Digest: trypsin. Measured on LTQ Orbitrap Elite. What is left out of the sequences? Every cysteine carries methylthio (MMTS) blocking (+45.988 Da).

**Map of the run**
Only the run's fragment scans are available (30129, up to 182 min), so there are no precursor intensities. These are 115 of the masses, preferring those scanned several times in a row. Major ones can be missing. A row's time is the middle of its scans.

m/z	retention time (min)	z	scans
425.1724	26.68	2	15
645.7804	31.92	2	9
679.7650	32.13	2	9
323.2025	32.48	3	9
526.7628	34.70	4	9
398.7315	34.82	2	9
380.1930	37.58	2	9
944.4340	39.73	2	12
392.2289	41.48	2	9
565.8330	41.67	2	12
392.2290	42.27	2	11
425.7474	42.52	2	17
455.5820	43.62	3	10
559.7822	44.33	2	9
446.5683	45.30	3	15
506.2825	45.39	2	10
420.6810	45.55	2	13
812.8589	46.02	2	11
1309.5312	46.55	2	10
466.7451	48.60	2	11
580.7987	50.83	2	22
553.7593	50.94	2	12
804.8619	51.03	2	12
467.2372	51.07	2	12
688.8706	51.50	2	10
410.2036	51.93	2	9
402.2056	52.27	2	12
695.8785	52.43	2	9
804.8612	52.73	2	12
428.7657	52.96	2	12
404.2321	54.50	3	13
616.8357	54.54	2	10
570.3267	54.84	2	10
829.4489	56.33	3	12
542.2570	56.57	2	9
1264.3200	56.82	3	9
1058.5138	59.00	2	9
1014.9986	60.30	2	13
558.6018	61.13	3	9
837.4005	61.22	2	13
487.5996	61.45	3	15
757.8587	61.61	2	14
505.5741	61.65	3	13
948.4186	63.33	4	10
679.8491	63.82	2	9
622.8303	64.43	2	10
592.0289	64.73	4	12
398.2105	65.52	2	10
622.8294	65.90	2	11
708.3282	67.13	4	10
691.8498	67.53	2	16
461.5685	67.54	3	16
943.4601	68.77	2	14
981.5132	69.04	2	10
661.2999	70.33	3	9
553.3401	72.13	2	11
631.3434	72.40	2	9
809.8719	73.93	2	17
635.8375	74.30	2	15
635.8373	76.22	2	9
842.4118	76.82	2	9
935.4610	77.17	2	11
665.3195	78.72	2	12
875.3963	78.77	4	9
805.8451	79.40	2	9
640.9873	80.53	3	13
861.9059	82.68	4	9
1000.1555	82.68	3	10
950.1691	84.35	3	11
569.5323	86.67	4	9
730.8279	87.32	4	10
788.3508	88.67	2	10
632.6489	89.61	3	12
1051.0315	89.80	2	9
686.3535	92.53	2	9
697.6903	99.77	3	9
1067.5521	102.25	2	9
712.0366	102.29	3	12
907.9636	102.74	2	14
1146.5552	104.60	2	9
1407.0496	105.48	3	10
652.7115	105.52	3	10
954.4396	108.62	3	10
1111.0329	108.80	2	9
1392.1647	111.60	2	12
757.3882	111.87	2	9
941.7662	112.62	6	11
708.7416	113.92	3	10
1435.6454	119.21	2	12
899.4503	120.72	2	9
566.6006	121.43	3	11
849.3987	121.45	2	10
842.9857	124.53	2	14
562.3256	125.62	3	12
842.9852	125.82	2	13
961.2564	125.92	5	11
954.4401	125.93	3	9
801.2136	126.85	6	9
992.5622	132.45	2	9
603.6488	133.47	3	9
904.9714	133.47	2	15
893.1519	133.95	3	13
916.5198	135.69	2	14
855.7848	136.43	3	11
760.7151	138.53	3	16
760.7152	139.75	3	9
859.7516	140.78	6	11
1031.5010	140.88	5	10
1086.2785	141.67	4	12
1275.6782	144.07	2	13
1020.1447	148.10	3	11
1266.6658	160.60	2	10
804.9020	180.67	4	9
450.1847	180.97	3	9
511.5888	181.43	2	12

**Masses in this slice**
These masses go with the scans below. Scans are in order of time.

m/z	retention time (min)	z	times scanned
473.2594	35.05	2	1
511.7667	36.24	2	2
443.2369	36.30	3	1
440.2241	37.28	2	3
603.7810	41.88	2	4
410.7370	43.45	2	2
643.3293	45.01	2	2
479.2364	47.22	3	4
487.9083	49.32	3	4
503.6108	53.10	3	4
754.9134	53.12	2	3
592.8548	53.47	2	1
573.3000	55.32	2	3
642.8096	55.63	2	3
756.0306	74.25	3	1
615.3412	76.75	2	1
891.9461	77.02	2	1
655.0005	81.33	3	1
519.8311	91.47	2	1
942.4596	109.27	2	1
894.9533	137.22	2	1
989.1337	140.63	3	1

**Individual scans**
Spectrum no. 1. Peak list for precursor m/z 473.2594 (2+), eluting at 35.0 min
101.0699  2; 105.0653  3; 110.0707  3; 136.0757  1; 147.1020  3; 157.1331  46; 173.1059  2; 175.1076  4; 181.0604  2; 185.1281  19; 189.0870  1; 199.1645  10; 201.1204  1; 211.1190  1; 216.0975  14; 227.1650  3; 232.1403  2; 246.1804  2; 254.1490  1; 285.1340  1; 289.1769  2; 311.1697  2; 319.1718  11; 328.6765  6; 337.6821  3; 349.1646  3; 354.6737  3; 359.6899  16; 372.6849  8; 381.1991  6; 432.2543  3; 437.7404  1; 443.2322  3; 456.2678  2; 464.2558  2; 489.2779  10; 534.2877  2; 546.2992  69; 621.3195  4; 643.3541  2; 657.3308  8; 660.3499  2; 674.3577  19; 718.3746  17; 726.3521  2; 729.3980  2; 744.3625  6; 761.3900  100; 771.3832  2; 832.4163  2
Proposed peptides:
- AISQGGISGR: very strong
Peak labels: 101.0699 (immonium Q) | 157.1331 (a2) | 185.1281 (b2) | 216.0975 (int(SQ)) | 232.1403 (y2) | 254.1490 (b3-H2O) | 319.1718 (y3) | 328.6765 (y7-H2O 2+) | 337.6821 (y7 2+) | 372.6849 (y8-NH3 2+) | 381.1991 (y8 2+) | 432.2543 (y4) | 437.7404 (y9 2+) | 464.2558 (prec-H2O 2+) | 489.2779 (y5) | 546.2992 (y6) | 657.3308 (y7-NH3) | 674.3577 (y7) | 744.3625 (y8-NH3) | 761.3900 (y8)

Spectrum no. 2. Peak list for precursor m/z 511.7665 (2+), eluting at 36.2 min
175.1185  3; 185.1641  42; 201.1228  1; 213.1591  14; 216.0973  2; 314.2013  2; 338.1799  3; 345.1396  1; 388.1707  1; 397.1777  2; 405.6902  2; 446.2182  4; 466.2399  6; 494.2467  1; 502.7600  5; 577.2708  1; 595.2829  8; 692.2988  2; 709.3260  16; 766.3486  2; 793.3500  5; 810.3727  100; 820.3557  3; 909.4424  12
Proposed peptides:
- LVTNEQYR: very strong
Peak labels: 175.1185 (y1) | 185.1641 (a2) | 201.1228 (int(VT)) | 213.1591 (b2) | 216.0973 (int(TN)) | 338.1799 (y2) | 345.1396 (int(TNE)) | 397.1777 (y6-NH3 2+) | 405.6902 (y6 2+) | 446.2182 (y7-H2O 2+) | 466.2399 (y3) | 502.7600 (prec-H2O 2+) | 577.2708 (y4-H2O) | 595.2829 (y4) | 692.2988 (y5-NH3) | 709.3260 (y5) | 793.3500 (y6-NH3) | 810.3727 (y6) | 909.4424 (y7)

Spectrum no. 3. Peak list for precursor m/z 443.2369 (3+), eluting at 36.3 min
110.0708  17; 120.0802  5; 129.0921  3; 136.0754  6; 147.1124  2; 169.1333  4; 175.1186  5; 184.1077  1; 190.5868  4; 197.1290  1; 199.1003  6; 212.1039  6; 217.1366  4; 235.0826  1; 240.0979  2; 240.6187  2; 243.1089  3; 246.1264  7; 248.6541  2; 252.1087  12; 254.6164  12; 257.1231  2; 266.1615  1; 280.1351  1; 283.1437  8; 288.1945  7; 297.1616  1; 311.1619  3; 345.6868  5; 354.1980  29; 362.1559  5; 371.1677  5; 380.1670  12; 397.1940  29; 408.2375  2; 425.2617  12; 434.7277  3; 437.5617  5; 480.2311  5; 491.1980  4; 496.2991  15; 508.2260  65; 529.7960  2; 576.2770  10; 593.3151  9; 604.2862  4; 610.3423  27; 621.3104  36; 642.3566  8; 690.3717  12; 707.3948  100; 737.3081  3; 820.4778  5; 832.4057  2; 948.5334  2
Proposed peptides:
- HNQQLPNAHLR: very strong
Peak labels: 110.0708 (immonium H) | 175.1186 (y1) | 184.1077 (int(PN-CO)) | 190.5868 (b3 2+) | 212.1039 (int(PN)) | 235.0826 (b2-NH3) | 243.1089 (int(NQ)) | 248.6541 (y4 2+) | 252.1087 (b2) | 254.6164 (b4 2+) | 257.1231 (int(QQ)) | 297.1616 (y5-NH3 2+) | 311.1619 (b5 2+) | 345.6868 (y6-NH3 2+) | 354.1980 (y6 2+) | 362.1559 (b3-H2O) | 371.1677 (int(NQQ)) | 380.1670 (b3) | 408.2375 (y3-NH3) | 425.2617 (y3) | 437.5617 (prec-NH3 3+) | 480.2311 (a4) | 491.1980 (b4-NH3) | 496.2991 (y4) | 508.2260 (b4) | 593.3151 (y5-NH3) | 604.2862 (b5-NH3) | 610.3423 (y5) | 621.3104 (b5) | 690.3717 (y6-NH3) | 707.3948 (y6) | 820.4778 (y7) | 832.4057 (b7) | 948.5334 (y8)

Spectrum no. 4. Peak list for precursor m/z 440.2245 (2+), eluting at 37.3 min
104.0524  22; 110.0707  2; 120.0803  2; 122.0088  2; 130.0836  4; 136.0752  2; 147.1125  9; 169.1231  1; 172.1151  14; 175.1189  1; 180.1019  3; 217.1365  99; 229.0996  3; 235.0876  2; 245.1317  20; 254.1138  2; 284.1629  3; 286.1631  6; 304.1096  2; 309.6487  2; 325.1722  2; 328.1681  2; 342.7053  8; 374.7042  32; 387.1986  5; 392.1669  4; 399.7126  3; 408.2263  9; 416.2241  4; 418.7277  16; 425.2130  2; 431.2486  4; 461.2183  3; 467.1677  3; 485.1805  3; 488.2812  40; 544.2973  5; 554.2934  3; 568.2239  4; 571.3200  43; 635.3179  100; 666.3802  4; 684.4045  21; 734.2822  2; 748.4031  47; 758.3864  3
Proposed peptides:
- MLM(ox)GNGLK: strong
Peak labels: 104.0524 (immonium M) | 147.1125 (y1) | 217.1365 (a2) | 245.1317 (b2) | 309.6487 (y6-NH3 2+) | 328.1681 (b3-CH4SO) | 342.7053 (y7-CH4SO 2+) | 374.7042 (y7 2+) | 392.1669 (b3) | 408.2263 (prec-CH4SO 2+) | 488.2812 (y5) | 571.3200 (y6-CH4SO) | 635.3179 (y6) | 684.4045 (y7-CH4SO) | 748.4031 (y7)

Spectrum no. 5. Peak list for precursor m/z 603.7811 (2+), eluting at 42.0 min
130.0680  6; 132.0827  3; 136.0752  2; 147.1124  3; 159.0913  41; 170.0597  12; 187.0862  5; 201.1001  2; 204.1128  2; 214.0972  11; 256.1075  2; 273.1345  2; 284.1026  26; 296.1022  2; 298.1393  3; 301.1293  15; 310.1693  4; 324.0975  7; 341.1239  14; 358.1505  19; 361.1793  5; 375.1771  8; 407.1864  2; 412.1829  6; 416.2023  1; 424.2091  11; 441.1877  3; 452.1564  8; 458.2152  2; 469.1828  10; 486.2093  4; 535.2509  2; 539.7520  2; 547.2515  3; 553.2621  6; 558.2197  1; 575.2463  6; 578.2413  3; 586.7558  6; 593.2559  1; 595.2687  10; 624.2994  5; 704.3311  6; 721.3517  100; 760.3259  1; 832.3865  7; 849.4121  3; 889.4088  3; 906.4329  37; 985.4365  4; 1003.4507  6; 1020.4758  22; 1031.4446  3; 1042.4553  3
Proposed peptides:
- WNGQPAENYK: very strong
Peak labels: 136.0752 (immonium Y) | 147.1124 (y1) | 159.0913 (immonium W) | 273.1345 (a2) | 284.1026 (b2-NH3) | 298.1393 (int(PAE)) | 301.1293 (b2) | 341.1239 (b3-NH3) | 358.1505 (b3) | 361.1793 (y6 2+) | 412.1829 (int(PAEN)) | 416.2023 (y7-H2O 2+) | 458.2152 (a4) | 469.1828 (b4-NH3) | 486.2093 (b4) | 535.2509 (y4-H2O) | 553.2621 (y4) | 575.2463 (int(PAENY)) | 595.2687 (prec-NH3 2+) | 624.2994 (y5) | 704.3311 (y6-NH3) | 721.3517 (y6) | 832.3865 (y7-NH3) | 849.4121 (y7) | 889.4088 (y8-NH3) | 906.4329 (y8) | 1003.4507 (y9-NH3) | 1020.4758 (y9)

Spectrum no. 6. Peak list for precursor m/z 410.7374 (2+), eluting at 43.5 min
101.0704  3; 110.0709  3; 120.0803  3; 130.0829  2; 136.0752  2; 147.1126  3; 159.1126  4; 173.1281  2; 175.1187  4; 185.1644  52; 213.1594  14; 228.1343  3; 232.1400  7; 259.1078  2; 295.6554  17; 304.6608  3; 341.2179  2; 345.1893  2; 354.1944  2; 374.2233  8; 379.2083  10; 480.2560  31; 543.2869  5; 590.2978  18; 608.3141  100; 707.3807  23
Proposed peptides:
- LVQTFGR: very strong
Peak labels: 101.0704 (immonium Q) | 120.0803 (immonium F) | 175.1187 (y1) | 185.1644 (a2) | 213.1594 (b2) | 228.1343 (int(VQ)) | 232.1400 (y2) | 295.6554 (y5-H2O 2+) | 304.6608 (y5 2+) | 341.2179 (b3) | 345.1893 (y6-H2O 2+) | 354.1944 (y6 2+) | 379.2083 (y3) | 480.2560 (y4) | 590.2978 (y5-H2O) | 608.3141 (y5) | 707.3807 (y6)

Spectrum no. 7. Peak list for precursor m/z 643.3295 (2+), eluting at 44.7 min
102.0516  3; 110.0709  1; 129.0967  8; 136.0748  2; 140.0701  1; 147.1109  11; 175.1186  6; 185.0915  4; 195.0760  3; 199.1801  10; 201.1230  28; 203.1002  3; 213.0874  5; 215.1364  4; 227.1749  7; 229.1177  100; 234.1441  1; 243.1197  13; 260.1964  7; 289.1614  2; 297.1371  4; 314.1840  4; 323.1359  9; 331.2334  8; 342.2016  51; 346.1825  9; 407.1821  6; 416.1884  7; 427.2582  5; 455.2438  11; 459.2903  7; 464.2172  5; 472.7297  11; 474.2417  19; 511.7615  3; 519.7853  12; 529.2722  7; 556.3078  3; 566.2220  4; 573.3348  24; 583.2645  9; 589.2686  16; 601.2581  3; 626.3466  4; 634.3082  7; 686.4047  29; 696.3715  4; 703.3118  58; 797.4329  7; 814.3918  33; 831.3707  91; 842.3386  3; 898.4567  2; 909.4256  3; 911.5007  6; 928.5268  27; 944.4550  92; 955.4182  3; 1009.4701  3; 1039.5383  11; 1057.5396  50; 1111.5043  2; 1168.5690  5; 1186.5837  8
Proposed peptides:
- VEILQNDQGNR: very strong
Peak labels: 175.1186 (y1) | 199.1801 (int(IL-CO)) | 201.1230 (a2) | 227.1749 (int(IL)) | 229.1177 (b2) | 289.1614 (y2) | 342.2016 (b3) | 346.1825 (y3) | 407.1821 (y7-H2O 2+) | 416.1884 (y7 2+) | 464.2172 (y8-NH3 2+) | 472.7297 (y8 2+) | 474.2417 (y4) | 529.2722 (y9 2+) | 589.2686 (y5) | 703.3118 (y6) | 831.3707 (y7) | 944.4550 (y8) | 1057.5396 (y9) | 1168.5690 (y10-H2O) | 1186.5837 (y10)

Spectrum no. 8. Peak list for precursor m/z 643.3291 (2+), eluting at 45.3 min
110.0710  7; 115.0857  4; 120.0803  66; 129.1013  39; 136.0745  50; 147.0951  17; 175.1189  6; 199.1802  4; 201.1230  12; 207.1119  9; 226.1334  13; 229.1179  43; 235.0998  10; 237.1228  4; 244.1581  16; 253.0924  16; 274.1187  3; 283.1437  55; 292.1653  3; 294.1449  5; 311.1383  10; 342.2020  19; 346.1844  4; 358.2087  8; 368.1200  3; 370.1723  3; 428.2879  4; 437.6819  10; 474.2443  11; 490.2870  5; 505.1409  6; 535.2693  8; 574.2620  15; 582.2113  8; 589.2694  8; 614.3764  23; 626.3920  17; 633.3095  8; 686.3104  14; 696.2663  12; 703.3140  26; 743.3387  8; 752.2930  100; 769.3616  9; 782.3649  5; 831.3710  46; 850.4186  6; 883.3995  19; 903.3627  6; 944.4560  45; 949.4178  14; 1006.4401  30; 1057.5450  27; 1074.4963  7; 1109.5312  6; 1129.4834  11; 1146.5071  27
The same precursor as scan 7. The peaks in common include scan 7's y1, y3, y4, y5, y6, y7, y8 and y9.
Proposed peptides:
- VEILQNDQGNR: very strong
Peak labels: 175.1189 (y1) | 201.1230 (a2) | 229.1179 (b2) | 342.2020 (b3) | 346.1844 (y3) | 474.2443 (y4) | 589.2694 (y5) | 703.3140 (y6) | 831.3710 (y7) | 944.4560 (y8) | 1057.5450 (y9)

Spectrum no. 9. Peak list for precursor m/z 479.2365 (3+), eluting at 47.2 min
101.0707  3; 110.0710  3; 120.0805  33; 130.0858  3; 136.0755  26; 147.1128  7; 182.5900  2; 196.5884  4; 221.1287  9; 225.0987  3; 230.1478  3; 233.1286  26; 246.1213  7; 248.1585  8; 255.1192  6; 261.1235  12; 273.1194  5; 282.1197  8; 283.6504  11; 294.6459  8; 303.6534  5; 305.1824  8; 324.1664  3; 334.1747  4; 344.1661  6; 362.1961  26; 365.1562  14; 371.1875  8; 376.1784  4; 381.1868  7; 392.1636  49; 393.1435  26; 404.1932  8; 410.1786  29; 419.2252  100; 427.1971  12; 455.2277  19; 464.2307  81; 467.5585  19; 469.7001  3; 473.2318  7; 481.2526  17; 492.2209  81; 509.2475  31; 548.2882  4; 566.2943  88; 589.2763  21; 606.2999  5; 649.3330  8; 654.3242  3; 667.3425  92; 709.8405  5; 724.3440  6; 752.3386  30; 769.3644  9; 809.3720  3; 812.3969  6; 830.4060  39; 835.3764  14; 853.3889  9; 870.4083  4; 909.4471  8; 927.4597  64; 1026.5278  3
Proposed peptides:
- YNQLSYTTNGFK: moderate
Peak labels: 101.0707 (immonium Q) | 120.0805 (immonium F) | 130.0858 (y1-NH3) | 136.0755 (immonium Y) | 147.1128 (y1) | 233.1286 (y4 2+) | 273.1194 (int(TNG)) | 283.6504 (y5 2+) | 334.1747 (y6 2+) | 473.2318 (prec-H2O 3+) | 548.2882 (y5-H2O) | 566.2943 (y5) | 649.3330 (y6-H2O) | 667.3425 (y6) | 812.3969 (y7-H2O) | 830.4060 (y7) | 870.4083 (b7)

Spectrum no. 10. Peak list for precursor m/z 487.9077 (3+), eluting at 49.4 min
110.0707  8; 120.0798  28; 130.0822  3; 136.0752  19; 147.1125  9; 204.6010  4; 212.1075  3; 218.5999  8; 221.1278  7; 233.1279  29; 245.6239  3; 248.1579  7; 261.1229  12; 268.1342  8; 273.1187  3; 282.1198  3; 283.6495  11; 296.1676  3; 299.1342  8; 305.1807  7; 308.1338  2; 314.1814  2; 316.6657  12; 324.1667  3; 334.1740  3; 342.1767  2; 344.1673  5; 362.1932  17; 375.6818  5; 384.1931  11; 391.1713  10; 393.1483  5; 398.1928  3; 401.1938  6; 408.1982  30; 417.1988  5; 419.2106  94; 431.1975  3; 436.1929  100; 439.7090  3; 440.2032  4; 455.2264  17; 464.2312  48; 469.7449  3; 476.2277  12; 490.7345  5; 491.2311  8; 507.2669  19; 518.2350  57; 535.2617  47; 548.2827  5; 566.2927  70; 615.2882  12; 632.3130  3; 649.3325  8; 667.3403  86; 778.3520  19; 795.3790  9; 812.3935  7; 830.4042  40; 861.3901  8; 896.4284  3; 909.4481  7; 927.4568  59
Proposed peptides: no confident match

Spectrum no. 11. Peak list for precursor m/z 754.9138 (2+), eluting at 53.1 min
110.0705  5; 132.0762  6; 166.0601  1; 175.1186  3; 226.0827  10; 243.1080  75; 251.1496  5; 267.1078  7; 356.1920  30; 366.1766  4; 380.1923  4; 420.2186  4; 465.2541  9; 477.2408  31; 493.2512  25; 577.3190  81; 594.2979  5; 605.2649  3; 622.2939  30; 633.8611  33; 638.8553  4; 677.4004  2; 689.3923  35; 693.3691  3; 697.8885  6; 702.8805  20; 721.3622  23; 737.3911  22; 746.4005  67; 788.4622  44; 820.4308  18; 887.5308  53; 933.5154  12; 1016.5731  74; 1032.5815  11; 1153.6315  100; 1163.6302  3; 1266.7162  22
Proposed peptides:
- NQIHEVVLVGGSTR: very strong
Peak labels: 110.0705 (immonium H) | 175.1186 (y1) | 226.0827 (b2-NH3) | 243.1080 (b2) | 251.1496 (int(IH)) | 267.1078 (int(HE)) | 356.1920 (b3) | 366.1766 (int(HEV)) | 380.1923 (int(IHE)) | 420.2186 (y4) | 465.2541 (a4) | 477.2408 (y5) | 493.2512 (b4) | 577.3190 (y11 2+) | 594.2979 (a5) | 605.2649 (b5-NH3) | 622.2939 (b5) | 633.8611 (y12 2+) | 689.3923 (y7) | 693.3691 (a6) | 697.8885 (y13 2+) | 721.3622 (b6) | 746.4005 (prec-NH3 2+) | 788.4622 (y8) | 820.4308 (b7) | 887.5308 (y9) | 933.5154 (b8) | 1016.5731 (y10) | 1032.5815 (b9) | 1153.6315 (y11) | 1266.7162 (y12)

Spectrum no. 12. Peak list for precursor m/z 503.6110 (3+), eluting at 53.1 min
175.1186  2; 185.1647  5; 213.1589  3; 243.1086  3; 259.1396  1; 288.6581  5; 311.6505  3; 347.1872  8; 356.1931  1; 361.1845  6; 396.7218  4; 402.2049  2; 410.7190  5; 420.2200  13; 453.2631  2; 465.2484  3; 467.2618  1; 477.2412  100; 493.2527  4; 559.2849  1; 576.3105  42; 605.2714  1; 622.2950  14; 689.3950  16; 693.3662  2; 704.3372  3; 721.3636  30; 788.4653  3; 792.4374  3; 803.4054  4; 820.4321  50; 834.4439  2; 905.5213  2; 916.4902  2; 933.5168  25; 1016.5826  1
The same neutral mass as scan 11, at another charge and at about the same time. Shared peaks include that scan's b7, b8, y1, y4, y5, y7, y8 and y10.
Proposed peptides:
- NQIHEVVLVGGSTR: very strong
Peak labels: 175.1186 (y1) | 185.1647 (int(VL-CO)) | 213.1589 (int(VL)) | 243.1086 (b2) | 259.1396 (y2-NH3) | 288.6581 (y6 2+) | 311.6505 (b5 2+) | 356.1931 (b3) | 361.1845 (b6 2+) | 410.7190 (b7 2+) | 420.2200 (y4) | 465.2484 (int(HEVV)) | 467.2618 (b8 2+) | 477.2412 (y5) | 493.2527 (b4) | 559.2849 (y6-NH3) | 576.3105 (y6) | 605.2714 (b5-NH3) | 622.2950 (b5) | 689.3950 (y7) | 693.3662 (a6) | 704.3372 (b6-NH3) | 721.3636 (b6) | 788.4653 (y8) | 792.4374 (a7) | 803.4054 (b7-NH3) | 820.4321 (b7) | 905.5213 (a8) | 916.4902 (b8-NH3) | 933.5168 (b8) | 1016.5826 (y10)

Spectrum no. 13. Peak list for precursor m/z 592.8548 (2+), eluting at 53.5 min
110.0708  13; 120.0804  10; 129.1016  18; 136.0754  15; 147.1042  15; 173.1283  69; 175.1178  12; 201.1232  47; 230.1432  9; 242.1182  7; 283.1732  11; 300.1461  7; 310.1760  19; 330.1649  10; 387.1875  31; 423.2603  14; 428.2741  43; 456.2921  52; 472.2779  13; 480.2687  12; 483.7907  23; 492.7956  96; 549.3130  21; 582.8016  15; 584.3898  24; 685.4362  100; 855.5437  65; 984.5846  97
Proposed peptides:
- SIEGITKPAIR: very strong
Peak labels: 173.1283 (a2) | 175.1178 (y1) | 201.1232 (b2) | 330.1649 (b3) | 387.1875 (b4) | 428.2741 (y8 2+) | 456.2921 (y4) | 483.7907 (y9-H2O 2+) | 492.7956 (y9 2+) | 584.3898 (y5) | 685.4362 (y6) | 855.5437 (y8) | 984.5846 (y9)

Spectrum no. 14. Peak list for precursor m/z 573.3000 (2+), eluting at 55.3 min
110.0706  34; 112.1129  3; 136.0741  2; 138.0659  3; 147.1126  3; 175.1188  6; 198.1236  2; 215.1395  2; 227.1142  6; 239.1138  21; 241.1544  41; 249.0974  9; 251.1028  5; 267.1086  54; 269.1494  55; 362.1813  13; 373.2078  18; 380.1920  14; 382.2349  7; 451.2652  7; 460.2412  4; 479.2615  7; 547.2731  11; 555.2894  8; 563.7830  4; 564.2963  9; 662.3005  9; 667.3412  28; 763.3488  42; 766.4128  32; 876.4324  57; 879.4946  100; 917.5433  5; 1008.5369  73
Proposed peptides:
- HELVSEYLR: very strong
Peak labels: 110.0706 (immonium H) | 136.0741 (immonium Y) | 175.1188 (y1) | 239.1138 (a2) | 249.0974 (b2-H2O) | 267.1086 (b2) | 362.1813 (b3-H2O) | 380.1920 (b3) | 451.2652 (y3) | 479.2615 (b4) | 564.2963 (prec-H2O 2+) | 667.3412 (y5) | 766.4128 (y6) | 879.4946 (y7) | 1008.5369 (y8)

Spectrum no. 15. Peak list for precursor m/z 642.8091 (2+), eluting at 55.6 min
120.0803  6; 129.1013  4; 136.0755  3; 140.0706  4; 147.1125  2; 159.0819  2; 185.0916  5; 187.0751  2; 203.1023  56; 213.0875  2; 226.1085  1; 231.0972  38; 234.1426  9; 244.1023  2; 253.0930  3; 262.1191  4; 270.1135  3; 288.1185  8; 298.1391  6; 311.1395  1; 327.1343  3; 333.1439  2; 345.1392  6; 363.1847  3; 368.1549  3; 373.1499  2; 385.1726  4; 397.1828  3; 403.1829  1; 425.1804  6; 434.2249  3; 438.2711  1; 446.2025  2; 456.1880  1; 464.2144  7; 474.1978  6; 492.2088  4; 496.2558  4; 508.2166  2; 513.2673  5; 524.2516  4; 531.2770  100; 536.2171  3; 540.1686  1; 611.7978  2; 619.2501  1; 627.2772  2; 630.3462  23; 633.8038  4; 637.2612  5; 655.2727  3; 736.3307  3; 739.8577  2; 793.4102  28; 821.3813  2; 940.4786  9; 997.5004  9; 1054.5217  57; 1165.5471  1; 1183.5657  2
Proposed peptides:
- SE(me)GGFYVPAESK: moderate
Peak labels: 120.0803 (immonium F) | 129.1013 (y1-H2O) | 136.0755 (immonium Y) | 147.1125 (y1) | 203.1023 (a2) | 213.0875 (b2-H2O) | 231.0972 (b2) | 234.1426 (y2) | 262.1191 (int(GGF)) | 288.1185 (b3) | 298.1391 (int(PAE)) | 311.1395 (int(FY)) | 345.1392 (b4) | 363.1847 (y3) | 385.1726 (int(PAES)) | 425.1804 (int(GGFY)) | 434.2249 (y4) | 464.2144 (a5) | 474.1978 (b5-H2O) | 492.2088 (b5) | 513.2673 (y5-H2O) | 531.2770 (y5) | 627.2772 (a6) | 630.3462 (y6) | 633.8038 (prec-H2O 2+) | 637.2612 (b6-H2O) | 655.2727 (b6) | 736.3307 (b7-H2O) | 793.4102 (y7) | 940.4786 (y8) | 997.5004 (y9) | 1054.5217 (y10)

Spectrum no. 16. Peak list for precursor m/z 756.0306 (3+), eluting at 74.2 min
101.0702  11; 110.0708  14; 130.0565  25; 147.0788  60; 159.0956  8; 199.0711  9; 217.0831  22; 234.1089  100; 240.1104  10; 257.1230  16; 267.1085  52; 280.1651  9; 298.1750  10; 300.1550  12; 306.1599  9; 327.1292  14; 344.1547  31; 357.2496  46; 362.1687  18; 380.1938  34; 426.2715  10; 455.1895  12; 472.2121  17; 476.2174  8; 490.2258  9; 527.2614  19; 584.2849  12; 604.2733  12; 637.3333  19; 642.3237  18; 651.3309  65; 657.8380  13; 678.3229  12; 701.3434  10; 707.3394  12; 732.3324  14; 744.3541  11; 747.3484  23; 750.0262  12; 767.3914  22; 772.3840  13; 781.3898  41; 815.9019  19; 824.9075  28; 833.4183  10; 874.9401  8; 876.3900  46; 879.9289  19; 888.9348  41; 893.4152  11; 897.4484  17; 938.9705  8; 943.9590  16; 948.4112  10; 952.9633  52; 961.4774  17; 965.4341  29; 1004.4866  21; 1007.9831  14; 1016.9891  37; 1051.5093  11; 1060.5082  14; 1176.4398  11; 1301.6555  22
Proposed peptides:
- HEIFGYEKPSLPYSQQQQS: very strong
Peak labels: 101.0702 (immonium Q) | 110.0708 (immonium H) | 217.0831 (y2-NH3) | 234.1089 (y2) | 257.1230 (int(QQ)) | 267.1085 (b2) | 280.1651 (int(PSL-H2O)) | 298.1750 (int(PSL)) | 344.1547 (y3-H2O) | 362.1687 (y3) | 380.1938 (b3) | 426.2715 (int(KPSL)) | 472.2121 (y4-H2O) | 476.2174 (int(PYSQ)) | 490.2258 (y4) | 527.2614 (b4) | 584.2849 (b5) | 604.2733 (int(PYSQQ)) | 642.3237 (b11-H2O 2+) | 651.3309 (b11 2+) | 732.3324 (int(PYSQQQ)) | 747.3484 (b6) | 750.0262 (prec-H2O 3+) | 772.3840 (b13-H2O 2+) | 781.3898 (b13 2+) | 815.9019 (b14-H2O 2+) | 824.9075 (b14 2+) | 876.3900 (b7) | 879.9289 (b15-H2O 2+) | 888.9348 (b15 2+) | 943.9590 (y16 2+) | 948.4112 (y8-NH3) | 952.9633 (b16 2+) | 965.4341 (y8) | 1004.4866 (b8) | 1007.9831 (b17-H2O 2+) | 1016.9891 (b17 2+) | 1060.5082 (y9-H2O) | 1301.6555 (b11)

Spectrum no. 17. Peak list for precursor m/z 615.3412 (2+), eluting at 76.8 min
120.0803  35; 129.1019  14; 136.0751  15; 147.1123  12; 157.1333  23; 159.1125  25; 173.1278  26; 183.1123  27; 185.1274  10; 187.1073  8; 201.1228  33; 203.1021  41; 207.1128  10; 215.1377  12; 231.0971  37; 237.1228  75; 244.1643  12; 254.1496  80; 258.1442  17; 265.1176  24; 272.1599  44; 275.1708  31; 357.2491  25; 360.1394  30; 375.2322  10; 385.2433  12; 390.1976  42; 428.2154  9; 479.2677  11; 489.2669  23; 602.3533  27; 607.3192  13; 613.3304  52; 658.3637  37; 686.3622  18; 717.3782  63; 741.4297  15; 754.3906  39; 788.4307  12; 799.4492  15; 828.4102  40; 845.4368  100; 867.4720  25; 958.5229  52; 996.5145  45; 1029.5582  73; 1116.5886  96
Proposed peptides:
- ISAIQDLVDQK: very strong
Peak labels: 129.1019 (y1-H2O) | 147.1123 (y1) | 157.1333 (int(AI-CO)) | 173.1278 (a2) | 183.1123 (b2-H2O) | 185.1274 (int(AI)) | 201.1228 (b2) | 244.1643 (a3) | 254.1496 (b3-H2O) | 258.1442 (y2-NH3) | 272.1599 (b3) | 275.1708 (y2) | 357.2491 (a4) | 385.2433 (b4) | 390.1976 (y3) | 428.2154 (int(AIQD)) | 489.2669 (y4) | 602.3533 (y5) | 717.3782 (y6) | 828.4102 (y7-NH3) | 845.4368 (y7) | 958.5229 (y8) | 1029.5582 (y9) | 1116.5886 (y10)

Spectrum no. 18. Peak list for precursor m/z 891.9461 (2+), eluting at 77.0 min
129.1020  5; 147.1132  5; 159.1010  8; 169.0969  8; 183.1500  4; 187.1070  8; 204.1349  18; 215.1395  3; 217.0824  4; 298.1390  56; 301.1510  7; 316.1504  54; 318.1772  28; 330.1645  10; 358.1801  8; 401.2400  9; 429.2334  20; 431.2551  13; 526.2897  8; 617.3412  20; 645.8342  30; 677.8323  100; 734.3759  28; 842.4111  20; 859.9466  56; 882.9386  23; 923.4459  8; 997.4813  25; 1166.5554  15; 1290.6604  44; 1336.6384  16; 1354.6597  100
Proposed peptides:
- VSELPIM(ox)HQDWLNGK: very strong
Peak labels: 129.1020 (y1-H2O) | 147.1132 (y1) | 169.0969 (b2-H2O) | 187.1070 (b2) | 204.1349 (y2) | 217.0824 (int(SE)) | 298.1390 (b3-H2O) | 301.1510 (y3-NH3) | 316.1504 (b3) | 318.1772 (y3) | 330.1645 (int(SEL)) | 358.1801 (int(PIM(ox))) | 401.2400 (a4) | 429.2334 (b4) | 431.2551 (y4) | 526.2897 (b5) | 617.3412 (y5) | 645.8342 (y11-CH4SO 2+) | 677.8323 (y11 2+) | 734.3759 (y12 2+) | 842.4111 (y14 2+) | 859.9466 (prec-CH4SO 2+) | 882.9386 (prec-H2O 2+) | 997.4813 (y8) | 1166.5554 (b10) | 1290.6604 (y11-CH4SO) | 1336.6384 (y11-H2O) | 1354.6597 (y11)

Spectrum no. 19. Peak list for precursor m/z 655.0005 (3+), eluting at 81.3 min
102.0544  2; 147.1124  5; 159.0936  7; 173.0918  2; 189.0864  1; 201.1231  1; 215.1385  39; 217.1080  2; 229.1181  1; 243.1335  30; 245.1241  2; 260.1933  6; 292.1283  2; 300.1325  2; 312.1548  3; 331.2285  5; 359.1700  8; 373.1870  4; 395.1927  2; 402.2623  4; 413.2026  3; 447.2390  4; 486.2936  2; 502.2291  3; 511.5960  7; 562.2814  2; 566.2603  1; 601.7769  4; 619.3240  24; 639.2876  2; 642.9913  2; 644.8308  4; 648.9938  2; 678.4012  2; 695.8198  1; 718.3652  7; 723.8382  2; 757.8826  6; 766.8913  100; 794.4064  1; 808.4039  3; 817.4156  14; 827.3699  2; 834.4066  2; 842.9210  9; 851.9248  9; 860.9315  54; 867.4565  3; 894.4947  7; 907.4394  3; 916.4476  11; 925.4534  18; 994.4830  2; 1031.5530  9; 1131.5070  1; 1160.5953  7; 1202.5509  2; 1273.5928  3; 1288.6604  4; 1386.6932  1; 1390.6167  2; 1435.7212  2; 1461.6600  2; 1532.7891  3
Proposed peptides:
- LESTPFQEHSEYLAALK: very strong
Peak labels: 102.0544 (immonium E) | 147.1124 (y1) | 189.0864 (int(ST)) | 215.1385 (a2) | 243.1335 (b2) | 312.1548 (b3-H2O) | 373.1870 (int(PFQ)) | 413.2026 (b4-H2O) | 502.2291 (int(PFQE)) | 639.2876 (int(PFQEH)) | 644.8308 (y11 2+) | 648.9938 (prec-H2O 3+) | 718.3652 (y12 2+) | 757.8826 (y13-H2O 2+) | 766.8913 (y13 2+) | 808.4039 (y14-H2O 2+) | 817.4156 (y14 2+) | 851.9248 (y15-H2O 2+) | 860.9315 (y15 2+) | 894.4947 (y8) | 916.4476 (y16-H2O 2+) | 925.4534 (y16 2+) | 1031.5530 (y9) | 1160.5953 (y10) | 1288.6604 (y11) | 1435.7212 (y12) | 1532.7891 (y13)

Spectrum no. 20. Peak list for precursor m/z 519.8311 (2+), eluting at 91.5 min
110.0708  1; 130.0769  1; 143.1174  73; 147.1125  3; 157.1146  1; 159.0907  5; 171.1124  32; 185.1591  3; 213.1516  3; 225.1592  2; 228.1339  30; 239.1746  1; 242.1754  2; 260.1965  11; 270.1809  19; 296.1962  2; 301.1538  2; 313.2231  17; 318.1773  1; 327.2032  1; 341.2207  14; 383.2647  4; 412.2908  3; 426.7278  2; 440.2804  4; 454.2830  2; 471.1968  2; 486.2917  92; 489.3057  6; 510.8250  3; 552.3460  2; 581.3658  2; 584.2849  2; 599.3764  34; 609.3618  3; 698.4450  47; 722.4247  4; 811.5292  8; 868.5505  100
Proposed peptides:
- AVGLVIPEIK: very strong
Peak labels: 143.1174 (a2) | 147.1125 (y1) | 171.1124 (b2) | 228.1339 (b3) | 260.1965 (y2) | 270.1809 (int(VGL)) | 313.2231 (a4) | 341.2207 (b4) | 383.2647 (int(GLVI)) | 486.2917 (y4) | 510.8250 (prec-H2O 2+) | 581.3658 (y5-H2O) | 599.3764 (y5) | 698.4450 (y6) | 811.5292 (y7) | 868.5505 (y8)

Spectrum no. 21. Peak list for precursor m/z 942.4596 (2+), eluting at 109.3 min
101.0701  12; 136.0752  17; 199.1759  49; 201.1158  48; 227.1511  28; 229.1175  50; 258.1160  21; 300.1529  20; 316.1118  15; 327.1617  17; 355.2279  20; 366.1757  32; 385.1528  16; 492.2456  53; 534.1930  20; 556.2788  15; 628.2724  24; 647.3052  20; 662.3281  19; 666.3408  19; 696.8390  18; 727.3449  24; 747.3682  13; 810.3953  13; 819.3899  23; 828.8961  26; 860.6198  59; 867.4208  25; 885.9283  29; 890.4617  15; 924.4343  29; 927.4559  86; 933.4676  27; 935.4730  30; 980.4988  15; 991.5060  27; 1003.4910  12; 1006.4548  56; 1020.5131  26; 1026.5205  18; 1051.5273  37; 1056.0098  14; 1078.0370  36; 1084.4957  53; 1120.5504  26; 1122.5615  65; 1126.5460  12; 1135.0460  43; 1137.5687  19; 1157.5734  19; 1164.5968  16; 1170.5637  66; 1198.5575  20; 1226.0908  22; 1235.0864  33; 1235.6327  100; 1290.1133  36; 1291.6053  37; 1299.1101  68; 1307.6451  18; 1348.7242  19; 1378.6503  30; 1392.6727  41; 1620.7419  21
Proposed peptides:
- DIHFDVPANHFVPTQF: moderate
Peak labels: 101.0701 (immonium Q) | 229.1175 (b2) | 366.1757 (b3) | 492.2456 (y4) | 628.2724 (b5) | 647.3052 (b11 2+) | 696.8390 (b12 2+) | 727.3449 (b6) | 819.3899 (y14-H2O 2+) | 1157.5734 (y10) | 1392.6727 (b12)

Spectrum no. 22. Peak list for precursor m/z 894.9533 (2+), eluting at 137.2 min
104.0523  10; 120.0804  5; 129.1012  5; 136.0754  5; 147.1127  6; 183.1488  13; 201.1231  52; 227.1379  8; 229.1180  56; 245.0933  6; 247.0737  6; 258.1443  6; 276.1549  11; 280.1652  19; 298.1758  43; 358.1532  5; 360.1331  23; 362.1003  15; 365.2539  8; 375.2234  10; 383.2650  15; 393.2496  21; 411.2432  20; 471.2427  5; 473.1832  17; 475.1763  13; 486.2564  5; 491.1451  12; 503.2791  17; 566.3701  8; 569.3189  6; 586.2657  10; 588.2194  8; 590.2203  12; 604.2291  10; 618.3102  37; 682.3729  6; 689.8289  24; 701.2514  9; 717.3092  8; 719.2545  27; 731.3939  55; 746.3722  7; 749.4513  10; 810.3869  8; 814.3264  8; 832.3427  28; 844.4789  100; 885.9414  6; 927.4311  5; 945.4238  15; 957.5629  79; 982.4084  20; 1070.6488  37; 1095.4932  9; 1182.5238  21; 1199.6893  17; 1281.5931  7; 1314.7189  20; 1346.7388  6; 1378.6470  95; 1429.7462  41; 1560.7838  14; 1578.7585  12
Proposed peptides:
- DLMDDELIILDQVEK: very strong
Peak labels: 104.0523 (immonium M) | 129.1012 (y1-H2O) | 147.1127 (y1) | 201.1231 (a2) | 229.1180 (b2) | 247.0737 (int(MD)) | 258.1443 (y2-H2O) | 276.1549 (y2) | 362.1003 (int(MDD)) | 375.2234 (y3) | 471.2427 (int(DELI)) | 486.2564 (y4-NH3) | 491.1451 (int(MDDE)) | 503.2791 (y4) | 590.2203 (b5) | 618.3102 (y5) | 701.2514 (b6-H2O) | 719.2545 (b6) | 731.3939 (y6) | 814.3264 (b7-H2O) | 832.3427 (b7) | 844.4789 (y7) | 885.9414 (prec-H2O 2+) | 945.4238 (b8) | 957.5629 (y8) | 1070.6488 (y9) | 1199.6893 (y10) | 1314.7189 (y11) | 1429.7462 (y12) | 1560.7838 (y13)

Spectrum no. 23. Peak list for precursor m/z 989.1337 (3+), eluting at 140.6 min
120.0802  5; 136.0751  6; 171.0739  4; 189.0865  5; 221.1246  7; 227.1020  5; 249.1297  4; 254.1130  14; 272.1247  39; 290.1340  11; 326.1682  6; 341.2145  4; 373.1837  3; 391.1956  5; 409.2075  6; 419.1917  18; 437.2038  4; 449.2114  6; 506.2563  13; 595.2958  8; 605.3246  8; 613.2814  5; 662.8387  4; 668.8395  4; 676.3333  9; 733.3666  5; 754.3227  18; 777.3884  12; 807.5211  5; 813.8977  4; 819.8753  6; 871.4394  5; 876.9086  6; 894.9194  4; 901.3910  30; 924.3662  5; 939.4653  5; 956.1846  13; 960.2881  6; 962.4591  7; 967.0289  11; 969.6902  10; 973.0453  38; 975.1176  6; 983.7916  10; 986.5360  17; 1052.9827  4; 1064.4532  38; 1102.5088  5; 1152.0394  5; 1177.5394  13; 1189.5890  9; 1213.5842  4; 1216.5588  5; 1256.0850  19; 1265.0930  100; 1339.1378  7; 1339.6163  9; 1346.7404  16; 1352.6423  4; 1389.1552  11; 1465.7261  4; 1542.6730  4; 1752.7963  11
Proposed peptides:
- STTFPEVVNHTPLSDYLYFCVGSSGAK: very strong
Peak labels: 120.0802 (immonium F) | 136.0751 (immonium Y) | 171.0739 (b2-H2O) | 189.0865 (b2) | 227.1020 (int(PE)) | 272.1247 (b3-H2O) | 290.1340 (b3) | 326.1682 (int(PEV)) | 409.2075 (a4) | 419.1917 (b4-H2O) | 437.2038 (b4) | 506.2563 (y6) | 605.3246 (y7) | 754.3227 (y8) | 876.9086 (y16 2+) | 894.9194 (b16 2+) | 901.3910 (y9) | 1052.9827 (y19 2+) | 1064.4532 (y10) | 1102.5088 (y20 2+) | 1152.0394 (y21 2+) | 1177.5394 (y11) | 1213.5842 (b11) | 1216.5588 (y22 2+) | 1256.0850 (y23-H2O 2+) | 1265.0930 (y23 2+) | 1389.1552 (y25 2+) | 1542.6730 (y14) | 1752.7963 (y16)

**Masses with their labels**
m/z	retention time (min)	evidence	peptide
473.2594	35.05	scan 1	AISQGGISGR
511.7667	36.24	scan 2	LVTNEQYR
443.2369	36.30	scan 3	HNQQLPNAHLR
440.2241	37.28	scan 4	MLM(ox)GNGLK
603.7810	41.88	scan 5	WNGQPAENYK
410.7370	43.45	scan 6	LVQTFGR
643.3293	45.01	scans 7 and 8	VEILQNDQGNR
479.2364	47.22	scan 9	YNQLSYTTNGFK (uncertain)
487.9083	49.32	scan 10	unknown
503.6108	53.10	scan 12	NQIHEVVLVGGSTR
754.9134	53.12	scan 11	NQIHEVVLVGGSTR
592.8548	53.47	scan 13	SIEGITKPAIR
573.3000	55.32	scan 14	HELVSEYLR
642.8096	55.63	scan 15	SE(me)GGFYVPAESK (uncertain)
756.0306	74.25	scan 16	HEIFGYEKPSLPYSQQQQS
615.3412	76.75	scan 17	ISAIQDLVDQK
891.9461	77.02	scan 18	VSELPIM(ox)HQDWLNGK
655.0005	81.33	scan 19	LESTPFQEHSEYLAALK
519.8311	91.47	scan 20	AVGLVIPEIK
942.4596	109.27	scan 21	DIHFDVPANHFVPTQF (uncertain)
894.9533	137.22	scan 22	DLMDDELIILDQVEK
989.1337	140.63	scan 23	STTFPEVVNHTPLSDYLYFCVGSSGAK